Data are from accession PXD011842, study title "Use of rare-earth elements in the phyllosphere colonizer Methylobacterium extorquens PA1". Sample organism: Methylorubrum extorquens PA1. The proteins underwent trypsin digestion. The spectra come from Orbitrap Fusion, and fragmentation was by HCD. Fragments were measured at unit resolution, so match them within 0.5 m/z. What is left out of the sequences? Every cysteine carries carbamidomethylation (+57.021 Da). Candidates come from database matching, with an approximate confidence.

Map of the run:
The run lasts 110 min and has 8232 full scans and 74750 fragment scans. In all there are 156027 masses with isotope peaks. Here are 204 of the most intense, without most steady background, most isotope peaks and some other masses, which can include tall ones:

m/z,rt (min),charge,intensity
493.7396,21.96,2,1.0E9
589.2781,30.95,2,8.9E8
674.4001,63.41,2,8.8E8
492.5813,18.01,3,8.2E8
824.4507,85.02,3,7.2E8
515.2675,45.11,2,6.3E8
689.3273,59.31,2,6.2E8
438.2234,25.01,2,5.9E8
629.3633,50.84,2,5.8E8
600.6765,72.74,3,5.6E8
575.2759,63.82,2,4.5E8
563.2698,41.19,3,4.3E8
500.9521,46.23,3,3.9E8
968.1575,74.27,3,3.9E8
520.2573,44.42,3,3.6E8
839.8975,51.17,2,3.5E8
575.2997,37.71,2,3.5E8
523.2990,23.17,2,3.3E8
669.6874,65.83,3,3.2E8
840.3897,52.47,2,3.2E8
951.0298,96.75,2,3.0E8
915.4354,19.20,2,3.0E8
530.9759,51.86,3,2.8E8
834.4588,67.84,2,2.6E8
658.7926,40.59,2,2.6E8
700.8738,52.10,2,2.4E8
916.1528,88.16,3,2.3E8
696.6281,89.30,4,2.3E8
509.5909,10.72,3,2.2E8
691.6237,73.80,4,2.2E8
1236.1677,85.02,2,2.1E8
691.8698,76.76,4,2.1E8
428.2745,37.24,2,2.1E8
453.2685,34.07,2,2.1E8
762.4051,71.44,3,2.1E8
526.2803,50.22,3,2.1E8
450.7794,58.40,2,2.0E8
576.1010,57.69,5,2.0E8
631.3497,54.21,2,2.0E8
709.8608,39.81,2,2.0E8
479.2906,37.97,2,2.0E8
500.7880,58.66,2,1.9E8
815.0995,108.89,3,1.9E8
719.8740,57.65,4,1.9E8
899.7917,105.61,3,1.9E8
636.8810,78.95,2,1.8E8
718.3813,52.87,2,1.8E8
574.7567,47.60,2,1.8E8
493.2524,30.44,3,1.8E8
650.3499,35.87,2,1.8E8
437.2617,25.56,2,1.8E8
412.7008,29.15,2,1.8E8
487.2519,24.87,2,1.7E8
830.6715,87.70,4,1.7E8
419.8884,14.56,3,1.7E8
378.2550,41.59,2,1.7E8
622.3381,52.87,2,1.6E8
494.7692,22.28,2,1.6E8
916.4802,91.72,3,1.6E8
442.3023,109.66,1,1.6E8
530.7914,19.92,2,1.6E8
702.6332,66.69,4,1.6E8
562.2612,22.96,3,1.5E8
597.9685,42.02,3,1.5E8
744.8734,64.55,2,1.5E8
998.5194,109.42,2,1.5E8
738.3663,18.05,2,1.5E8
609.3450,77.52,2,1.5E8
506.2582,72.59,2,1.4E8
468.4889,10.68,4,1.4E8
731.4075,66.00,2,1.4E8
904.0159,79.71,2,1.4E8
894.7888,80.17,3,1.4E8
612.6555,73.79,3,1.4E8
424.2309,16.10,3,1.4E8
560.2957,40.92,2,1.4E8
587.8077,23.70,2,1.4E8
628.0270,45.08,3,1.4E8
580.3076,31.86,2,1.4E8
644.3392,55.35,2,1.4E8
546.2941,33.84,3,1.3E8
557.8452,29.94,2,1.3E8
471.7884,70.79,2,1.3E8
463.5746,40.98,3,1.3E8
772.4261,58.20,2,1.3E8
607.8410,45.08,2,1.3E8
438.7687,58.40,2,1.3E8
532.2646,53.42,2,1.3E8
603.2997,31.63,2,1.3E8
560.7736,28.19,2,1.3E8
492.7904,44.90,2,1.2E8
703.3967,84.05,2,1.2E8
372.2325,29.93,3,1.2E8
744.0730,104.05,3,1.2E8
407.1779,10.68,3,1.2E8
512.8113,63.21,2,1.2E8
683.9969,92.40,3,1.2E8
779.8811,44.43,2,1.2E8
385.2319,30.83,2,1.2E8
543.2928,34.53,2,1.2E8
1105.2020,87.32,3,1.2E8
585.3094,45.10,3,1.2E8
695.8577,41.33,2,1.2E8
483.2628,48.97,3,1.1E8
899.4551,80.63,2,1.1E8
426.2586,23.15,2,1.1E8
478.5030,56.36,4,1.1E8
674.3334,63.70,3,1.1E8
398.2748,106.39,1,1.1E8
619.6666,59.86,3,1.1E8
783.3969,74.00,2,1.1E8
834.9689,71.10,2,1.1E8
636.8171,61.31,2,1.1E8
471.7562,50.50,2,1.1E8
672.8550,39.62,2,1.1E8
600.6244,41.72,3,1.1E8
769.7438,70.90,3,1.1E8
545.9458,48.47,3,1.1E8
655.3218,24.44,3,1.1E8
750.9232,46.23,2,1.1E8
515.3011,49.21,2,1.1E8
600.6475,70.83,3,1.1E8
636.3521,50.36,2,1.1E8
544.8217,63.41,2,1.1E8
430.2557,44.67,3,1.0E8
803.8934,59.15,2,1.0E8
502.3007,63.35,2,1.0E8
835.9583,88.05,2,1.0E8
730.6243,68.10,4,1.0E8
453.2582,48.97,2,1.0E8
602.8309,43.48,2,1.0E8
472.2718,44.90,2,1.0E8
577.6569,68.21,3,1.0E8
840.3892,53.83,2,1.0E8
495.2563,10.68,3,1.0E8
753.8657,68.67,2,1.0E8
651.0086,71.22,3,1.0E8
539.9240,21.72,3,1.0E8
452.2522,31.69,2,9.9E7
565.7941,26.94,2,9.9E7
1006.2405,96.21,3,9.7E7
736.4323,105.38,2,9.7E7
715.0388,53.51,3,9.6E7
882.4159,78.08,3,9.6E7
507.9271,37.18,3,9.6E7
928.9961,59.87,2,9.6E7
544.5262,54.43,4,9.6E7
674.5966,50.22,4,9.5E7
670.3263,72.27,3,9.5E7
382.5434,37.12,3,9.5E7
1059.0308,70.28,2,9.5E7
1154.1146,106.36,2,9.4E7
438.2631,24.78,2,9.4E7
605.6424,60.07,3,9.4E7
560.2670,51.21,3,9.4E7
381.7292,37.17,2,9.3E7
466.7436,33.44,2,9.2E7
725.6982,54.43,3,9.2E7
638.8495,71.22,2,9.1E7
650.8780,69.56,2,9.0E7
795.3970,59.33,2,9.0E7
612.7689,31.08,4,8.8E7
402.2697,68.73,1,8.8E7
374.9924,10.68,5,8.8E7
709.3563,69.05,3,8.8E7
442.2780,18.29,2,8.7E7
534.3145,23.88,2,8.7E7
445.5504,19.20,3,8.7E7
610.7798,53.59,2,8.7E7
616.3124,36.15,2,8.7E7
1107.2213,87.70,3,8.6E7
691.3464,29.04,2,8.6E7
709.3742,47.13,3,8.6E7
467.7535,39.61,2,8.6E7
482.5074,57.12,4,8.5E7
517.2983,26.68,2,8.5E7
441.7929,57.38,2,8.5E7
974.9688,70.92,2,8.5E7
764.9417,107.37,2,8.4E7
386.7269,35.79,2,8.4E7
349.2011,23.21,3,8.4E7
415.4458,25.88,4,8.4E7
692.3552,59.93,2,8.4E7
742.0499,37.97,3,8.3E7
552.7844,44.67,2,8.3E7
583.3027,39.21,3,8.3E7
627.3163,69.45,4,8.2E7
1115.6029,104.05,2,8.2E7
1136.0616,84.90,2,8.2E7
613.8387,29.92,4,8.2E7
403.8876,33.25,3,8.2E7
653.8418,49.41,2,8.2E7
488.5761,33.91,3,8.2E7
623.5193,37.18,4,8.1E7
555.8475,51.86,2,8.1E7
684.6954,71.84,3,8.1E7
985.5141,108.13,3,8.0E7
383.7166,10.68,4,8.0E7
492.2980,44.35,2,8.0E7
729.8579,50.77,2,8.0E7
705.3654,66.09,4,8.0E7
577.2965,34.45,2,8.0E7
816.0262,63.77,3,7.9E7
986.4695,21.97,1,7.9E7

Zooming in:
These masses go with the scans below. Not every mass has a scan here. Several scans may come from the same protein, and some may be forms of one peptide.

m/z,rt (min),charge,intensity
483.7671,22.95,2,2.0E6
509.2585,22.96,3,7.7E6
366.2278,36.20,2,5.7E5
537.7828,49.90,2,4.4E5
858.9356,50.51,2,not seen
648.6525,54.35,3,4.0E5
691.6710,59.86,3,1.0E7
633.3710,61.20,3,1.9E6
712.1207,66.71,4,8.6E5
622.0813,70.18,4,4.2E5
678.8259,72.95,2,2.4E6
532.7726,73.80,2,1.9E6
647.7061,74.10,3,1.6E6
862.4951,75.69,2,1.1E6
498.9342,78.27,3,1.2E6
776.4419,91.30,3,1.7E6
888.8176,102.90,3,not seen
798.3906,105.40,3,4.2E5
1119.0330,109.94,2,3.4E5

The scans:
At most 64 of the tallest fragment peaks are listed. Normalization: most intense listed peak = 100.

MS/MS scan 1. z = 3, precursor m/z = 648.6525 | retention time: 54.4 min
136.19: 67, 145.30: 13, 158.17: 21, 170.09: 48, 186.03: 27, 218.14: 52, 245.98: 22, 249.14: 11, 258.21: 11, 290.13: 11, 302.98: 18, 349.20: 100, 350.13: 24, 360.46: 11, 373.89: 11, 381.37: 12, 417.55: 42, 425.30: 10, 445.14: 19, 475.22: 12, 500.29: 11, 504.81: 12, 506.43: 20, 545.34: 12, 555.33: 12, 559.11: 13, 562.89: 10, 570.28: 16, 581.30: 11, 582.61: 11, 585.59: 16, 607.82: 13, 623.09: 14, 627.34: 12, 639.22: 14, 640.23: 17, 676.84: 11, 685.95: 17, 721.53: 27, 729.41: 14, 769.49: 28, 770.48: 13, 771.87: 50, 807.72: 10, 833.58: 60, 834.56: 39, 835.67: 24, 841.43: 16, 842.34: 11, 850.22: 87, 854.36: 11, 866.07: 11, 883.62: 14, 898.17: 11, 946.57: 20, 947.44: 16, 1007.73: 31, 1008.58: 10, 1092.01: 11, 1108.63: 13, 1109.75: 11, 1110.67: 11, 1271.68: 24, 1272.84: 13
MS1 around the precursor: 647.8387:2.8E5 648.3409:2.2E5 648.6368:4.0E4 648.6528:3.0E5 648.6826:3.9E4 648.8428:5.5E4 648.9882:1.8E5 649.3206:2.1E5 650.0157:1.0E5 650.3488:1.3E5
Peak labels: 1007.73 is y8, 1108.63 is y9 +T, 1271.68 is y10 +Y, 685.95 is y11++ +V, 721.53 is y12++ +A, 771.87 is y13++ +T, 850.22 is y15++ +GV, 245.98 is b2 +NM, 302.98 is b3 +G, 639.22 is b12++, 218.14 is a2, 136.19 is immonium Y, 1008.58 is y8 13C, 1109.75 is y9 13C, 1272.84 is y10 13C
Interpretation: NMGVTAVYTPKDYELDK
ID confidence: 99%
Source protein: Methylmalonyl-CoA mutase, large subunit (Mchl_0334, B7KYZ8, Methylorubrum extorquens)

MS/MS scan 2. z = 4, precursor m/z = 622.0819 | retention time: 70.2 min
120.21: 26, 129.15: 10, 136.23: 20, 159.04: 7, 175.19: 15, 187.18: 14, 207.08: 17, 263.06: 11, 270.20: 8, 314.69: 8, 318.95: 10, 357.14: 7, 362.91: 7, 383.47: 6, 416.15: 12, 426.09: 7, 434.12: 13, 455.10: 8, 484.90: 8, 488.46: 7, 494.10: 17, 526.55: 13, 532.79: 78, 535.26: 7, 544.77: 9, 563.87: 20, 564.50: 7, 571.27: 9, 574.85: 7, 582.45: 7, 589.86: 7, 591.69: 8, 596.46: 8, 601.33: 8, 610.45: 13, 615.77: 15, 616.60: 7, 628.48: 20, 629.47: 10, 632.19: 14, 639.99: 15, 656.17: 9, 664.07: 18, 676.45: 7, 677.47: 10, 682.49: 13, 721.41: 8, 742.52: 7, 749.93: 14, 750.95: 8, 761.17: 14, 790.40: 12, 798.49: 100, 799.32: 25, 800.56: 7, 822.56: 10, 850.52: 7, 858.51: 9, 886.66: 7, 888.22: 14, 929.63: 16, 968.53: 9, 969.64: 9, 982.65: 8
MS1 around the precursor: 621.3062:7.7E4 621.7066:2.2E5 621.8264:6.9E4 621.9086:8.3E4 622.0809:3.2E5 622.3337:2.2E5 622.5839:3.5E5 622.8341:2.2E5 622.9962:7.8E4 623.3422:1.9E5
Peak labels: 175.19 is y1 +R, 563.87 is y10++, 664.07 is y12++ +SL, 721.41 is y13++ +D, 749.93 is y14++ +G, 798.49 is y15++ +P, 532.79 is y15+++, 270.20 is b3 +LGV, 571.27 is y16+++ or b12-H2O++, 610.45 is b7-H2O or y5-H2O, 628.48 is y5 or b7, 929.63 is y17++ or b19++, 120.21 is immonium F
Interpretation: LGVATSVFDPGDSLGGLRDPDLKR
ID confidence: 99%
Source protein: Dihydrolipoyl dehydrogenase (BK022_10025, A0A1S1P691, Methylorubrum extorquens)

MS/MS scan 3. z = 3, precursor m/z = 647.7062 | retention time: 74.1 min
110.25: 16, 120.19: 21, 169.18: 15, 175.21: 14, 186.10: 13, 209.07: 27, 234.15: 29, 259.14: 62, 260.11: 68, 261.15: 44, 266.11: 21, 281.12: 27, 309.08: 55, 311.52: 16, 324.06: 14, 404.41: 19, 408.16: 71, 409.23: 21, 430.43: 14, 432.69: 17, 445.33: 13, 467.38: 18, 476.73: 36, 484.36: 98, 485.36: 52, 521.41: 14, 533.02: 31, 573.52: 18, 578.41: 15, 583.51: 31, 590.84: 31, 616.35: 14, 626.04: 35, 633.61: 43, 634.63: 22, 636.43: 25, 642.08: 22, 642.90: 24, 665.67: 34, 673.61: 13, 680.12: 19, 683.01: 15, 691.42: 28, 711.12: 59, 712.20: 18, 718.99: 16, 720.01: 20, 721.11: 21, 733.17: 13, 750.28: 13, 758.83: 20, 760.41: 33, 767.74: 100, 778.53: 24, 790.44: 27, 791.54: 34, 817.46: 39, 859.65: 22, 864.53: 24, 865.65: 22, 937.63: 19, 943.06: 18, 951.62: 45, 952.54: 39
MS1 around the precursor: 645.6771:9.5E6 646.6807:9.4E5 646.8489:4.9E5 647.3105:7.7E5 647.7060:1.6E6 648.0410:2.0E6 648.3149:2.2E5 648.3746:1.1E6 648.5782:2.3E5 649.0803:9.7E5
Peak labels: 175.21 is y1 +R, 484.36 is y4 +PLV, 583.51 is y5 +V, 404.41 is y7++ +SH, 864.53 is y8 +G, 951.62 is y9 +S, 476.73 is y9++, 533.02 is y10++ +L, 626.04 is y12++ +SV, 711.12 is y14++ +GL, 767.74 is y15++ +I, 817.46 is y16++ +V, 590.84 is y17+++ +H, 309.08 is b3 +[+43.0058]-GAH, 408.16 is b4 +V, 521.41 is b5 +I, 578.41 is b6 +G, 691.42 is b7 +L, 778.53 is b8 +S, 680.12 is b14++, 790.44 is y7-NH3, 760.41 is b8-H2O, 430.43 is b9-H2O++, 281.12 is a3, 467.38 is y4-NH3 or y9-H2O++, 642.08 is precursor-H2O+++, 110.25 is immonium H, 409.23 is b4 13C
Interpretation: [+43.0058]-GAHVIGLSVLSGSHVPLVR
ID confidence: 85%
Source protein: Methylmalonyl-CoA mutase, large subunit (Mchl_0334, B7KYZ8, Methylorubrum extorquens)

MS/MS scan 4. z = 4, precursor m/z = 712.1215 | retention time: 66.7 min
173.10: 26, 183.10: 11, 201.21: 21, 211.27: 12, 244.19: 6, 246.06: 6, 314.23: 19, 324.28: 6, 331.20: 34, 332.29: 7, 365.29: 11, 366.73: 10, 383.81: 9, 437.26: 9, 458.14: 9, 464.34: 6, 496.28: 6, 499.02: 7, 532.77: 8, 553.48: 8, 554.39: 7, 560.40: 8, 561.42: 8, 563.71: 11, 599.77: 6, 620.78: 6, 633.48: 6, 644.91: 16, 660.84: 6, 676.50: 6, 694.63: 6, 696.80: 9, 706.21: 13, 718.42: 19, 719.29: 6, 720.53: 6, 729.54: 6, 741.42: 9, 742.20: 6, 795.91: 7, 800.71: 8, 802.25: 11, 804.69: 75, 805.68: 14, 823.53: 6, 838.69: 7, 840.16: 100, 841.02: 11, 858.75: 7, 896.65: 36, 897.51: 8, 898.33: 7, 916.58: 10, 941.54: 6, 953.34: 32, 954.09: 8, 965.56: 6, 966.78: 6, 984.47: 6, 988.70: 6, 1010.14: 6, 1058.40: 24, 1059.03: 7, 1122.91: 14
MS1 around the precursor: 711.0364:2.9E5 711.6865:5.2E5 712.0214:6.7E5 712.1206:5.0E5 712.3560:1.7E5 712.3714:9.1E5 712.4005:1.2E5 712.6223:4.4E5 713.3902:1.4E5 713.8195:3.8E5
Peak labels: 532.77 is y9++, 718.42 is y13++, 804.69 is y15++ +GD, 840.16 is y16++ +A, 560.40 is y16+++, 896.65 is y17++ +I, 953.34 is y18++ +L, 201.21 is b2 +SL, 314.23 is b3 +L, 941.54 is b9, 741.42 is b15++, 244.19 is y2-H2O, 183.10 is b2-H2O, 696.80 is b14-H2O++, 173.10 is a2, 1058.40 is y20++ or b21-H2O++
Interpretation: SLLCEGAPILIAGDANADRPVLHEASR
ID confidence: 99%
Source protein: Dihydrolipoyl dehydrogenase (BK022_10025, A0A1S1P691, Methylorubrum extorquens)

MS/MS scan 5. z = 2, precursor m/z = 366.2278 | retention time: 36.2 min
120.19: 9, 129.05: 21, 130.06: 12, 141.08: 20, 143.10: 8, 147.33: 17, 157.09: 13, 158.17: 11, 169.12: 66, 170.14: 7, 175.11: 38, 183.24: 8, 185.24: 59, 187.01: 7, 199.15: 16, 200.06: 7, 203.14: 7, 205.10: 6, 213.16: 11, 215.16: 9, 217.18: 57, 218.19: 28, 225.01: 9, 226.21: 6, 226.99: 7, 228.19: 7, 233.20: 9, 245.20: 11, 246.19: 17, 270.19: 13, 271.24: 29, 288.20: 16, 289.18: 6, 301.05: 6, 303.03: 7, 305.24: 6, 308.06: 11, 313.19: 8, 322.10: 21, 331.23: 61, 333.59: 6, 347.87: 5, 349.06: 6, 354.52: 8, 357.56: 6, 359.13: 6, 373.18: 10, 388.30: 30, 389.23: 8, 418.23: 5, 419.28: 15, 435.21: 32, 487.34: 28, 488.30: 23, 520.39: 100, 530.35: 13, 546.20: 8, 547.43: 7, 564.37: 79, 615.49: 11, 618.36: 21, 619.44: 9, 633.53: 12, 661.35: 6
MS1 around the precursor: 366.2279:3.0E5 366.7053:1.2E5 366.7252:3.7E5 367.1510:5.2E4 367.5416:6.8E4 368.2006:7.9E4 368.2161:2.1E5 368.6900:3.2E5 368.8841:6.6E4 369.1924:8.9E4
Peak labels: 218.19 is y2 +AK, 331.23 is y3 +L, 388.30 is y4 +G, 487.34 is y5 +V, 618.36 is y6 +M, 245.20 is b2 +IM, 217.18 is a2, 389.23 is y4 13C, 619.44 is y6 13C
Interpretation: IMVGLAK
ID confidence: 99%
Source protein: Methylmalonyl-CoA mutase, large subunit (Mchl_0334, B7KYZ8, Methylorubrum extorquens)

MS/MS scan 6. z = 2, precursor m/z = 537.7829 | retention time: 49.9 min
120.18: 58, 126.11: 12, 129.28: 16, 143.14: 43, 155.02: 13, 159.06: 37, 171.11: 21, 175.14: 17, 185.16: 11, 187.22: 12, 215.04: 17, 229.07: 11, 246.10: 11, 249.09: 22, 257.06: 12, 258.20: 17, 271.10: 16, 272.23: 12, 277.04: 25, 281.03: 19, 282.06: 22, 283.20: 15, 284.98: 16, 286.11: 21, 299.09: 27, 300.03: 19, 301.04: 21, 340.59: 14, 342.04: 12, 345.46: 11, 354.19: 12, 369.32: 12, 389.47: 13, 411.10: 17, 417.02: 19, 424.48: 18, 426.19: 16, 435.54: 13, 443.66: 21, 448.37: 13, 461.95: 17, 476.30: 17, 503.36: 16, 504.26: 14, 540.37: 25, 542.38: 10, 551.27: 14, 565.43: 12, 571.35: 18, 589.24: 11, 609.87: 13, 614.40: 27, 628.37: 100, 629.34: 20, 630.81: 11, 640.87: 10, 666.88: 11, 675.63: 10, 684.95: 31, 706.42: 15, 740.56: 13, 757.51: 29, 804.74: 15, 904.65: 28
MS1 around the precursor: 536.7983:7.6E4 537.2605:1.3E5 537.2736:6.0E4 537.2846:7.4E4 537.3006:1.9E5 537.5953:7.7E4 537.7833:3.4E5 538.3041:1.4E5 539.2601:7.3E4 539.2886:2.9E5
Peak labels: 175.14 is y1 +R, 571.35 is y5, 628.37 is y6 +G, 757.51 is y7 +E, 171.11 is b2 +AV, 143.14 is a2, 120.18 is immonium F, 629.34 is y6 13C
Interpretation: AVFEGPDALR
ID confidence: 70%
Source protein: Dihydrolipoyl dehydrogenase (BK022_10025, A0A1S1P691, Methylorubrum extorquens), if the peptide is right

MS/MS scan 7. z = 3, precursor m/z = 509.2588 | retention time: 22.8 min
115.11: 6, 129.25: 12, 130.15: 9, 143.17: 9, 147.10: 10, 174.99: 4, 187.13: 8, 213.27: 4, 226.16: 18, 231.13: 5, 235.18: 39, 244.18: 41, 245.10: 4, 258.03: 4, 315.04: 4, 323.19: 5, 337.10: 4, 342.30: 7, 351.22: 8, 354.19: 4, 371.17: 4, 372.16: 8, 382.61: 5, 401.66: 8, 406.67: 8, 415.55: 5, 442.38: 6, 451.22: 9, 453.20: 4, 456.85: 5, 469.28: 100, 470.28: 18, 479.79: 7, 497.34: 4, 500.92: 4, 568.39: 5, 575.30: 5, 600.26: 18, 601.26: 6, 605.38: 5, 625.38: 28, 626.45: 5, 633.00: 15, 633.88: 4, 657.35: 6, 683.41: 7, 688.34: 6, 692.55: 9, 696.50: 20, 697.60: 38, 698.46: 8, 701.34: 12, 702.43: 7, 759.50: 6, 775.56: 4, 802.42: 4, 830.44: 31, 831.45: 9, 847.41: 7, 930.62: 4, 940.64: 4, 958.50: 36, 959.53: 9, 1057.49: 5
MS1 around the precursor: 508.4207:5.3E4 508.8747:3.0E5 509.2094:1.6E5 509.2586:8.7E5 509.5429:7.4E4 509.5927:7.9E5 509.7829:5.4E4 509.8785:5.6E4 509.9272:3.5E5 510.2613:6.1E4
Peak labels: 147.10 is y1 +K, 244.18 is y2 +P, 372.16 is y4 +GA, 469.28 is y5 +P, 235.18 is y5++, 568.39 is y6 +V, 625.38 is y7 +G, 696.50 is y8 +A, 692.55 is y14++, 143.17 is b2 +AA, 258.03 is b3 +D, 600.26 is b6 +RAD, 701.34 is b7 +T, 351.22 is b7++, 830.44 is b8 +E, 451.22 is b9++ +A, 958.50 is b10 +G, 1057.49 is b11 +V, 226.16 is y2-H2O, 354.19 is y4-H2O, 406.67 is b8-H2O++, 633.00 is b14-H2O++, 115.11 is a2, 470.28 is y5 13C, 601.26 is b6 13C, 626.45 is y7 13C, 702.43 is b7 13C, 831.45 is b8 13C, 959.53 is b10 13C
Interpretation: AADRADTEAGVPGAPK
ID confidence: 99%
Source protein: Methylmalonyl-CoA mutase, large subunit (Mchl_0334, B7KYZ8, Methylorubrum extorquens)

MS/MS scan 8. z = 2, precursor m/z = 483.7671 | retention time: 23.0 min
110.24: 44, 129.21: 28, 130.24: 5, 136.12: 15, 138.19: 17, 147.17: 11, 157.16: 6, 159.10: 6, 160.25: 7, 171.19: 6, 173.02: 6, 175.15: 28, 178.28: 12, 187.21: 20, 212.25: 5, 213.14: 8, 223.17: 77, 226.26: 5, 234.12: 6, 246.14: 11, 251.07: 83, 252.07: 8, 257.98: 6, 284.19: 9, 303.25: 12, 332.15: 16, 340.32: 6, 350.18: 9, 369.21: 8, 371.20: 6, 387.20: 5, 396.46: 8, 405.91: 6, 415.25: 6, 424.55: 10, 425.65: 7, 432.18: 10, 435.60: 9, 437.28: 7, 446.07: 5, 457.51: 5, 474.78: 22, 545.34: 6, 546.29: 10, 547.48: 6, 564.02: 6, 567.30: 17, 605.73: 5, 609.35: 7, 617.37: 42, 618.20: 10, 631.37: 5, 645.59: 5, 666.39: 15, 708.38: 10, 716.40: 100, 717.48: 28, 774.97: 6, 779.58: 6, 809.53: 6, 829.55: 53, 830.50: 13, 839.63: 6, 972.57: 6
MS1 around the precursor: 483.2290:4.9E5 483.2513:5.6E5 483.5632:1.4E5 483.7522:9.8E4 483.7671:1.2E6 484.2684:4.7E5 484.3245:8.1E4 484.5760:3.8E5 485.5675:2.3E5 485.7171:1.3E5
Peak labels: 175.15 is y1 +R, 546.29 is y4 +QGW, 617.37 is y5 +A, 716.40 is y6 +V, 829.55 is y7 +L, 415.25 is y7++, 251.07 is b2 +HL, 350.18 is b3 +V, 157.16 is y1-H2O, 234.12 is b2-NH3, 332.15 is b3-H2O, 223.17 is a2, 474.78 is precursor-H2O++, 159.10 is immonium W, 618.20 is y5 13C, 717.48 is y6 13C, 830.50 is y7 13C
Interpretation: HLVAQGWR
ID confidence: 99%
Source protein: SDR family oxidoreductase (KEC54_22295, A0AAX3WGC9, Methylorubrum extorquens)

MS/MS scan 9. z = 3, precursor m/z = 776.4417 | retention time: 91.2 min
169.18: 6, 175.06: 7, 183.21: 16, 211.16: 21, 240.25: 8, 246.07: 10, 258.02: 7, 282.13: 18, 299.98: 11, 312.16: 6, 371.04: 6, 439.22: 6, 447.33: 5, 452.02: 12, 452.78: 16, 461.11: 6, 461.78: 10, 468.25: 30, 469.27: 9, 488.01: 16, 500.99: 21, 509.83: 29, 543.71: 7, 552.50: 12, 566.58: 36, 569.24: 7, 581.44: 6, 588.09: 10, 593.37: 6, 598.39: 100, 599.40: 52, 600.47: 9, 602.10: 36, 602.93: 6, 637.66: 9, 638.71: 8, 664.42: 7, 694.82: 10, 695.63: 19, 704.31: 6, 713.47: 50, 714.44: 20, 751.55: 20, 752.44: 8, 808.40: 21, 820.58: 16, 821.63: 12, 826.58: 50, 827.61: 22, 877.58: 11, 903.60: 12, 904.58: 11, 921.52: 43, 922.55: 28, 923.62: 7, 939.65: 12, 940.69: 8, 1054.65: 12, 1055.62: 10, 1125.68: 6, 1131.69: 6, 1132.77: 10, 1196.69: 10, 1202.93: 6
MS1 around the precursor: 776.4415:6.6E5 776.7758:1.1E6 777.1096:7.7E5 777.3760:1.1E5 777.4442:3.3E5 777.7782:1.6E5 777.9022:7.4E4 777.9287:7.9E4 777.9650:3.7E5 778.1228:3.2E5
Peak labels: 175.06 is y1 +R, 246.07 is y2 +A, 598.39 is y6, 299.98 is y6++, 713.47 is y7 +D, 826.58 is y8 +L, 939.65 is y9 +L, 1054.65 is y10 +D, 1125.68 is y11 +A, 1196.69 is y12 +A, 593.37 is b5, 664.42 is b6 +A, 820.58 is b8 +GV, 921.52 is b9 +T, 509.83 is b10++ +P, 1131.69 is b11 +I, 566.58 is b11++, 1202.93 is b12 +A, 602.10 is b12++, 637.66 is b13++ +A, 751.55 is b15++ +DL, 581.44 is y6-NH3, 903.60 is b9-H2O, 694.82 is b14++ or y14-H2O++, 808.40 is b16++ or y8-H2O, 599.40 is y6 13C, 714.44 is y7 13C, 827.61 is y8 13C, 1055.62 is y10 13C
Interpretation: RPPEIAGVTPIAADLLDPAALAR
ID confidence: 99%
Source protein: SDR family oxidoreductase (KEC54_22295, A0AAX3WGC9, Methylorubrum extorquens)

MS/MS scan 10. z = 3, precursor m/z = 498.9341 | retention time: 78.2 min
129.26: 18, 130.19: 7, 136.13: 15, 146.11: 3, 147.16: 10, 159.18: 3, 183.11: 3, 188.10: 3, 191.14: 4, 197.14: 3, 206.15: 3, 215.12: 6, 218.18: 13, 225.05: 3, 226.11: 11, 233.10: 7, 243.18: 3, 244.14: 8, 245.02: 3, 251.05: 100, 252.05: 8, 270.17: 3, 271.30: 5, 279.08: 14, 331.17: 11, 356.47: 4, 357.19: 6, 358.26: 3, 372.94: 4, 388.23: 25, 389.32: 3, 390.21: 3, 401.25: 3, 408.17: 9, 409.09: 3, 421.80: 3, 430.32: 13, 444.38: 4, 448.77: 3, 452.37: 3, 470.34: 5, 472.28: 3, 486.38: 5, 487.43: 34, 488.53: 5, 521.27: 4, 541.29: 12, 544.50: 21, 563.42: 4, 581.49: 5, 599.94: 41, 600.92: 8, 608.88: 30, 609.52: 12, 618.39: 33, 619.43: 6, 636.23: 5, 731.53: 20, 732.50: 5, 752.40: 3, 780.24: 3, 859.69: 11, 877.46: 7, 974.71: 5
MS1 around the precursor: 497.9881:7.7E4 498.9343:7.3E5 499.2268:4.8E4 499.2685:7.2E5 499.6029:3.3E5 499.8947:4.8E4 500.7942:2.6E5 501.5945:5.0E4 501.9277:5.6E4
Relative to scan 5, this peptide measures about 763.34 Da heavier. Shared peaks include scan 5's y2, y3, y4, y5 and y6.
Peak labels: 147.16 is y1 +K, 218.18 is y2 +A, 331.17 is y3 +L, 388.23 is y4 +G, 487.43 is y5 +V, 244.14 is y5++, 618.39 is y6 +M, 731.53 is y7 +I, 859.69 is y8 +K, 974.71 is y9 +D, 544.50 is y10++ +L, 608.88 is y11++ +E, 279.08 is b2 +DY, 408.17 is b3 +E, 521.27 is b4 +L, 636.23 is b5 +D, 877.46 is b7 +KI, 470.34 is y5-NH3, 599.94 is y11-H2O++, 251.05 is a2, 430.32 is y8++ or b7-H2O++, 136.13 is immonium Y, 389.32 is y4 13C, 409.09 is b3 13C, 488.53 is y5 13C, 619.43 is y6 13C, 732.50 is y7 13C
Interpretation: DYELDKIMVGLAK
ID confidence: 99%
Source protein: Methylmalonyl-CoA mutase, large subunit (Mchl_0334, B7KYZ8, Methylorubrum extorquens)

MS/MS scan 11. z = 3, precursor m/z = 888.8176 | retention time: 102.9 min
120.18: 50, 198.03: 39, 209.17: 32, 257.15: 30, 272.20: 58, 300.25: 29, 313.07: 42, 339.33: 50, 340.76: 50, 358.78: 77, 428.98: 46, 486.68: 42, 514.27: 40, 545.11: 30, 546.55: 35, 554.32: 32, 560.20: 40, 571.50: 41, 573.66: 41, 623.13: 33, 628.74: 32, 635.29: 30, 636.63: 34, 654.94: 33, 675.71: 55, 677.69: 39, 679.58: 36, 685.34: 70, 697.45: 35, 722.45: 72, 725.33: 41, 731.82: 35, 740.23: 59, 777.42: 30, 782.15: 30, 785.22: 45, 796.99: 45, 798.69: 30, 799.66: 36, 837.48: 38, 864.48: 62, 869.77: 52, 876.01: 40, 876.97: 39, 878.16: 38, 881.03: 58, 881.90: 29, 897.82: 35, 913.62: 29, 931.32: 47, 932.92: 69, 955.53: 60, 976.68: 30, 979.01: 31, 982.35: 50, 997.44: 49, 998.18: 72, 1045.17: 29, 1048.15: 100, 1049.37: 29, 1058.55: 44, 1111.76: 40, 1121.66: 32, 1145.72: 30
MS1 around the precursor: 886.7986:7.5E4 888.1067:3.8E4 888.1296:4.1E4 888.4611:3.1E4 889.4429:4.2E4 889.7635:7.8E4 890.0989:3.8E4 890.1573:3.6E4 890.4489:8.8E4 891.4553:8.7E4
Peak labels: 272.20 is y2 +PR, 685.34 is y7, 798.69 is y8 +L, 1111.76 is y11 +DVV, 1145.72 is b12, 679.58 is b14++ +IV, 777.42 is b16++ +PV
Interpretation: DHPTLGPAGIEGIVPVDVVLGEGGLPR
ID confidence: 85%
Source protein: Methyltransferase domain-containing protein (KEC54_27825, A0AAX3WH21, Methylorubrum extorquens)

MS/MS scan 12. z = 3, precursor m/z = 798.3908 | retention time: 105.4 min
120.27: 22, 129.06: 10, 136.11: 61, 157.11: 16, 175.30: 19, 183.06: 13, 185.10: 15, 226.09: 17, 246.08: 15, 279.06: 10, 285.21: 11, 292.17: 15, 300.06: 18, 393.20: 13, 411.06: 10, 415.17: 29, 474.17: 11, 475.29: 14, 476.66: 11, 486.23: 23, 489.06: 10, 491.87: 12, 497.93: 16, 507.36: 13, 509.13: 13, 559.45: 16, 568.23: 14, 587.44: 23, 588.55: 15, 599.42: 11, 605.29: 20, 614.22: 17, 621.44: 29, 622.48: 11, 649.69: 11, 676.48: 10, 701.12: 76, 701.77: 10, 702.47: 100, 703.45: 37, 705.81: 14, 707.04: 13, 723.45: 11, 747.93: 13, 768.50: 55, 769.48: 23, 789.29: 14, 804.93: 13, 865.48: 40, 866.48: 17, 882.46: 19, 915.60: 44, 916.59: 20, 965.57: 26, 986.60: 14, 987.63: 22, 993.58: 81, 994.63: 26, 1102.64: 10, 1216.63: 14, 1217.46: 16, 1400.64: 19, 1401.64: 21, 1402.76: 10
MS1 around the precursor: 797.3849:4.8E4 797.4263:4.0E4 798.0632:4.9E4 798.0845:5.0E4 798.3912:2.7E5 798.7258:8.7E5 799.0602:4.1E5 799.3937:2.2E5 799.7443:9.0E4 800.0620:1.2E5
Peak labels: 175.30 is y1 +R, 246.08 is y2 +A, 393.20 is y3 +F, 621.44 is y5 +DL, 768.50 is y6 +F, 915.60 is y7 +F, 986.60 is y8 +A, 1216.63 is y10 +DD, 1400.64 is y12 +PS, 701.12 is y12++, 587.44 is b5, 702.47 is b6 +D, 865.48 is b7 +Y, 993.58 is b8 +Q, 559.45 is a5, 965.57 is a8, 120.27 is immonium F, 136.11 is immonium Y, 622.48 is y5 13C, 703.45 is b6 13C, 769.48 is y6 13C, 866.48 is b7 13C, 916.59 is y7 13C, 994.63 is b8 13C
Interpretation: RLGFLDYQPSDDAFFDLFAR
ID confidence: 99%
Source protein: SDR family oxidoreductase (KEC54_22295, A0AAX3WGC9, Methylorubrum extorquens)

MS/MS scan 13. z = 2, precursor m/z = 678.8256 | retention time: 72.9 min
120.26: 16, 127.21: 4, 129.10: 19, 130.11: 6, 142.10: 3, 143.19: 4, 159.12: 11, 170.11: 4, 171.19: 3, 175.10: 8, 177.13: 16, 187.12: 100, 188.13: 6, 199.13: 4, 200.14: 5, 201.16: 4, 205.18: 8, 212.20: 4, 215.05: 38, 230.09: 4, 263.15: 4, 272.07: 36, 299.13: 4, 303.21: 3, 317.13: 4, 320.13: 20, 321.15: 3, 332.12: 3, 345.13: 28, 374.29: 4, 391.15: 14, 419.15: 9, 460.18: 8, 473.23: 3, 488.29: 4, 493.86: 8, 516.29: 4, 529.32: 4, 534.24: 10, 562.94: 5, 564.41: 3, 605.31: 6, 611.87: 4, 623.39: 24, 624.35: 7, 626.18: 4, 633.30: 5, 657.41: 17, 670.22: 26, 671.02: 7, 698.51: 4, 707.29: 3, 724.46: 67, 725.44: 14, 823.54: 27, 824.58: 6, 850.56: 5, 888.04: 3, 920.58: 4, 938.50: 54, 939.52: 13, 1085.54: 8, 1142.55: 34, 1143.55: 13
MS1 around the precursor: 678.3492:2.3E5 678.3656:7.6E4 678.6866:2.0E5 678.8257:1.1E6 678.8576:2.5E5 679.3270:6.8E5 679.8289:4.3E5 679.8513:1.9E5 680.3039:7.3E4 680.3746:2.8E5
Peak labels: 175.10 is y1 +R, 345.13 is y3 +GI, 460.18 is y4 +D, 623.39 is y5 +Y, 724.46 is y6 +T, 823.54 is y7 +V, 938.50 is y8 +D, 1085.54 is y9 +F, 1142.55 is y10 +G, 215.05 is b2 +DV, 272.07 is b3 +G, 419.15 is b4 +F, 534.24 is b5 +D, 633.30 is b6 +V, 707.29 is y6-NH3, 920.58 is y8-H2O, 516.29 is b5-H2O, 187.12 is a2, 391.15 is a4, 120.26 is immonium F, 624.35 is y5 13C, 725.44 is y6 13C, 824.58 is y7 13C, 939.52 is y8 13C, 1143.55 is y10 13C
Interpretation: DVGFDVTYDGIR
ID confidence: 99%
Source protein: Methylmalonyl-CoA mutase, large subunit (Mchl_0334, B7KYZ8, Methylorubrum extorquens)

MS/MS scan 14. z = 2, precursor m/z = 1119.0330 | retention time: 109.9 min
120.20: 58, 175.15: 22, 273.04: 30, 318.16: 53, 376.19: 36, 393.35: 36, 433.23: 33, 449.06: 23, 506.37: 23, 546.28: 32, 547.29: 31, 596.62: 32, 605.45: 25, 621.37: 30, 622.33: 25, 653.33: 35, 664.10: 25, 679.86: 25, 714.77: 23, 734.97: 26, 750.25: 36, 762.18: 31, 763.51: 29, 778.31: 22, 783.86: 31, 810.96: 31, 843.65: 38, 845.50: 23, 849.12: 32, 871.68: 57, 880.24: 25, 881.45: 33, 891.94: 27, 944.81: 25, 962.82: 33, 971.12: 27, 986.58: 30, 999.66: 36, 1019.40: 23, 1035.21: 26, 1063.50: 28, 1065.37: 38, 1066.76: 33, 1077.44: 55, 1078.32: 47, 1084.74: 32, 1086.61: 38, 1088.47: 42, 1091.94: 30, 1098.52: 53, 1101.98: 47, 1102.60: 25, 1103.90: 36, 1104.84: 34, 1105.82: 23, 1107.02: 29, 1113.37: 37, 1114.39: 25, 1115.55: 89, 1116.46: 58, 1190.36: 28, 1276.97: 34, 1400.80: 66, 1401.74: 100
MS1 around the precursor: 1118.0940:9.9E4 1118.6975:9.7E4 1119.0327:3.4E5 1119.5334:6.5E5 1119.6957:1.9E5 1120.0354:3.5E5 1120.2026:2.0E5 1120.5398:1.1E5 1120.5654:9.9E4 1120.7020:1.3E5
Relative to scan 12, this peptide measures about 156.10 Da lighter. Recurring here: scan 12's y1, y3, y5, y8 and y12. Moved by the same mass: that scan's b6 to 546.28 (b5 here).
Peak labels: 175.15 is y1 +R, 393.35 is y3 +FA, 506.37 is y4 +L, 621.37 is y5 +D, 986.58 is y8 +AFF, 1400.80 is y12, 318.16 is b3 +LGF, 546.28 is b5 +LD, 120.20 is immonium F
Interpretation: LGFLDYQPSDDAFFDLFAR
ID confidence: 99%
Source protein: SDR family oxidoreductase (KEC54_22295, A0AAX3WGC9, Methylorubrum extorquens)

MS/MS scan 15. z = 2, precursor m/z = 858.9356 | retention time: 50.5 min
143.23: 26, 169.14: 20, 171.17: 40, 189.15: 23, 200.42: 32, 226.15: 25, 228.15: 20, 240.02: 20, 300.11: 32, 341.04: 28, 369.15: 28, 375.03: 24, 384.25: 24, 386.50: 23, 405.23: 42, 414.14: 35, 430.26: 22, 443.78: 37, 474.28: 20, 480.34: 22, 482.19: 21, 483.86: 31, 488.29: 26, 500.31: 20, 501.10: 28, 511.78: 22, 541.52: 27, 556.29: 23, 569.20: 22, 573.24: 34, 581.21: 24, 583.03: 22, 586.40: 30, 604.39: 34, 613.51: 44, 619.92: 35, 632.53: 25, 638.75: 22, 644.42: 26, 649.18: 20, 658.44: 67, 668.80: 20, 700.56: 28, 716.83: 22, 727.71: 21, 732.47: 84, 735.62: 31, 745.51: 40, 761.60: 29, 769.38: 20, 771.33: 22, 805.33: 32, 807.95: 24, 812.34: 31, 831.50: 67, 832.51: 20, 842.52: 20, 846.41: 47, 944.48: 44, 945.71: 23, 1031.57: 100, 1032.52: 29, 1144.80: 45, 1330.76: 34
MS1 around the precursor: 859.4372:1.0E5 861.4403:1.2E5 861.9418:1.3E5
Peak labels: 405.23 is y3 +EEK, 604.39 is y5 +AQ, 732.47 is y6 +Q, 831.50 is y7 +V, 944.48 is y8 +L, 1031.57 is y9 +S, 1144.80 is y10 +I, 1330.76 is y12 +GE, 171.17 is b2 +AV, 573.24 is b6, 369.15 is b4-H2O, 556.29 is b6-NH3, 143.23 is a2, 832.51 is y7 13C, 1032.52 is y9 13C
Interpretation: AVSEGEISLVQAQEEK
ID confidence: 99%
Source protein: AraC family transcriptional regulator (BK022_15910, A0A1S1NYU2, Methylorubrum extorquens)

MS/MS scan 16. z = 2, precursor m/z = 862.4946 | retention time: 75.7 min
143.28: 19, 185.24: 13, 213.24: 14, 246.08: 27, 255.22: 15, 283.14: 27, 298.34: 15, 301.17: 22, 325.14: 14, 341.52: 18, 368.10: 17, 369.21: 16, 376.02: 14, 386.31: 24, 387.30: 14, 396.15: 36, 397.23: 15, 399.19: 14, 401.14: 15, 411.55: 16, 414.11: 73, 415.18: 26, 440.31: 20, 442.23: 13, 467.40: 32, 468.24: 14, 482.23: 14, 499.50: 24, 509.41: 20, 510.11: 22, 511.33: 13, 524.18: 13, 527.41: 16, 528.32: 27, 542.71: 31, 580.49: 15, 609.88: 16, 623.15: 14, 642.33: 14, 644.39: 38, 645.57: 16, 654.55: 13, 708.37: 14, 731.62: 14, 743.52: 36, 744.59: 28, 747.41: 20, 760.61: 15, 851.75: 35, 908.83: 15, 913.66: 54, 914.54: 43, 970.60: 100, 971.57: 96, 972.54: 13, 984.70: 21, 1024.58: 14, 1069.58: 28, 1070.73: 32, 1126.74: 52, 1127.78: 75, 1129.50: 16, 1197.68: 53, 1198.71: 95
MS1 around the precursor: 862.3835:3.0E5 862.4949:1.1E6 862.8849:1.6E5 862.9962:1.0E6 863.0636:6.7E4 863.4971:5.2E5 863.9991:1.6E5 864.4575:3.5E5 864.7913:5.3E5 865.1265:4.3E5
Peak labels: 246.08 is y2 +AR, 644.39 is y6, 743.52 is y7 +V, 913.66 is y9 +GI, 970.60 is y10 +G, 1069.58 is y11 +V, 1126.74 is y12 +G, 1197.68 is y13 +A, 301.17 is b4, 414.11 is b5 +L, 527.41 is b6 +I, 283.14 is b4-H2O, 396.15 is b5-H2O, 509.41 is b6-H2O, 580.49 is b7-H2O, 386.31 is a5, 415.18 is b5 13C, 645.57 is y6 13C
Interpretation: AGTALIAGVGGIVGNNLAR
ID confidence: 99%
Source protein: SDR family oxidoreductase (KEC54_22295, A0AAX3WGC9, Methylorubrum extorquens)

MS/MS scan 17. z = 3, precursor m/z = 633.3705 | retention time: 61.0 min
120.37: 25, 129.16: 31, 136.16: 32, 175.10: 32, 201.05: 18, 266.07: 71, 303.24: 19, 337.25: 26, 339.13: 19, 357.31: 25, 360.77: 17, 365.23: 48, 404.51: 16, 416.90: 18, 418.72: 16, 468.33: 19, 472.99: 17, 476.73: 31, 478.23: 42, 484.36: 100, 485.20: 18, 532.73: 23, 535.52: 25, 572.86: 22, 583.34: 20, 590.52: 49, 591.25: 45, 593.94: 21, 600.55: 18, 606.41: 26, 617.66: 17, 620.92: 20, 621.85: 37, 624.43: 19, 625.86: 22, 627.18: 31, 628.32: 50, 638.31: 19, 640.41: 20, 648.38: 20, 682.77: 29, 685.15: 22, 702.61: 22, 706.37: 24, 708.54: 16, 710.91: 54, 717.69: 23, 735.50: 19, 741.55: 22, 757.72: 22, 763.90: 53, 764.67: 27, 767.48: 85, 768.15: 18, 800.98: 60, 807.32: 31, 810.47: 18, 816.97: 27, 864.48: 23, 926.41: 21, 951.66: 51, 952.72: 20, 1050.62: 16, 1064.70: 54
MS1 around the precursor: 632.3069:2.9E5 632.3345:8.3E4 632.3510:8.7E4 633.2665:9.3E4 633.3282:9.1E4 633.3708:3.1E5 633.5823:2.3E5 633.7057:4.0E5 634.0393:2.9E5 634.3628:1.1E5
Against scan 3, the neutral mass is about 43.01 Da lighter. The peaks in common include that scan's y8, y9, y9++, y10++, y12++, y14++, y15++ and y16++. Moved by the same mass: that scan's b3 to 266.07, b4 to 365.23, b5 to 478.23, b6 to 535.52, b7 to 648.38.
Peak labels: 175.10 is y1 +R, 484.36 is y4 +PLV, 583.34 is y5 +V, 360.77 is y6++ +H, 807.32 is y7 +S, 404.51 is y7++, 864.48 is y8 +G, 951.66 is y9 +S, 476.73 is y9++, 1064.70 is y10 +L, 532.73 is y10++, 625.86 is y12++ +SV, 682.77 is y13++ +L, 710.91 is y14++ +G, 767.48 is y15++ +I, 816.97 is y16++ +V, 129.16 is b2 +GA, 266.07 is b3 +H, 365.23 is b4 +V, 478.23 is b5 +I, 535.52 is b6 +G, 648.38 is b7 +L, 735.50 is b8 +S, 337.25 is a4, 485.20 is y4 13C, 952.72 is y9 13C
Interpretation: GAHVIGLSVLSGSHVPLVR
ID confidence: 99%
Source protein: Methylmalonyl-CoA mutase, large subunit (Mchl_0334, B7KYZ8, Methylorubrum extorquens)

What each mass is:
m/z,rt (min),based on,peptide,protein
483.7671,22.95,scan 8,HLVAQGWR,SDR family oxidoreductase (A0AAX3WGC9)
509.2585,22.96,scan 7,AADRADTEAGVPGAPK,"Methylmalonyl-CoA mutase, large subunit (B7KYZ8)"
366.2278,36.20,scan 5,IMVGLAK,"Methylmalonyl-CoA mutase, large subunit (B7KYZ8)"
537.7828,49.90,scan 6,AVFEGPDALR (uncertain),"Dihydrolipoyl dehydrogenase (A0A1S1P691), if the peptide is right"
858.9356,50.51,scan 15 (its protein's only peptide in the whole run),AVSEGEISLVQAQEEK,AraC family transcriptional regulator (A0A1S1NYU2) (rests on one peptide)
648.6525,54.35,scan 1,NMGVTAVYTPKDYELDK,"Methylmalonyl-CoA mutase, large subunit (B7KYZ8)"
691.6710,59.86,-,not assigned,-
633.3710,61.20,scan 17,GAHVIGLSVLSGSHVPLVR,"Methylmalonyl-CoA mutase, large subunit (B7KYZ8)"
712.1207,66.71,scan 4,SLLCEGAPILIAGDANADRPVLHEASR,Dihydrolipoyl dehydrogenase (A0A1S1P691)
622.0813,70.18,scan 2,LGVATSVFDPGDSLGGLRDPDLKR,Dihydrolipoyl dehydrogenase (A0A1S1P691)
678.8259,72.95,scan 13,DVGFDVTYDGIR,"Methylmalonyl-CoA mutase, large subunit (B7KYZ8)"
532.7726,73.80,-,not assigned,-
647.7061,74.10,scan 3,[+43.0058]-GAHVIGLSVLSGSHVPLVR,"Methylmalonyl-CoA mutase, large subunit (B7KYZ8)"
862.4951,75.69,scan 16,AGTALIAGVGGIVGNNLAR,SDR family oxidoreductase (A0AAX3WGC9)
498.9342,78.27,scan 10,DYELDKIMVGLAK,"Methylmalonyl-CoA mutase, large subunit (B7KYZ8)"
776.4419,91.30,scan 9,RPPEIAGVTPIAADLLDPAALAR,SDR family oxidoreductase (A0AAX3WGC9)
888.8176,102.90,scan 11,DHPTLGPAGIEGIVPVDVVLGEGGLPR,Methyltransferase domain-containing protein (A0AAX3WH21)
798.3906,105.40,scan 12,RLGFLDYQPSDDAFFDLFAR,SDR family oxidoreductase (A0AAX3WGC9)
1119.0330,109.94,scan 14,LGFLDYQPSDDAFFDLFAR,SDR family oxidoreductase (A0AAX3WGC9)

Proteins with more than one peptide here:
- Scans 1, 3, 5, 7, 10, 13 and 17: 6 peptides of Methylmalonyl-CoA mutase, large subunit (Mchl_0334, B7KYZ8, Methylorubrum extorquens). These scans cover residues 556-567, 581-599, 631-654 and 664-679 of its 688 residues.
- Scans 2 and 4: 2 peptides of Dihydrolipoyl dehydrogenase (BK022_10025, A0A1S1P691, Methylorubrum extorquens). These scans cover residues 193-216 and 296-322 of its 460 residues. Scan 6 may belong here too.
- Scans 8, 9, 12, 14 and 16: 5 peptides of SDR family oxidoreductase (KEC54_22295, A0AAX3WGC9, Methylorubrum extorquens). These scans cover residues 2-28, 35-57 and 326-345 of its 353 residues.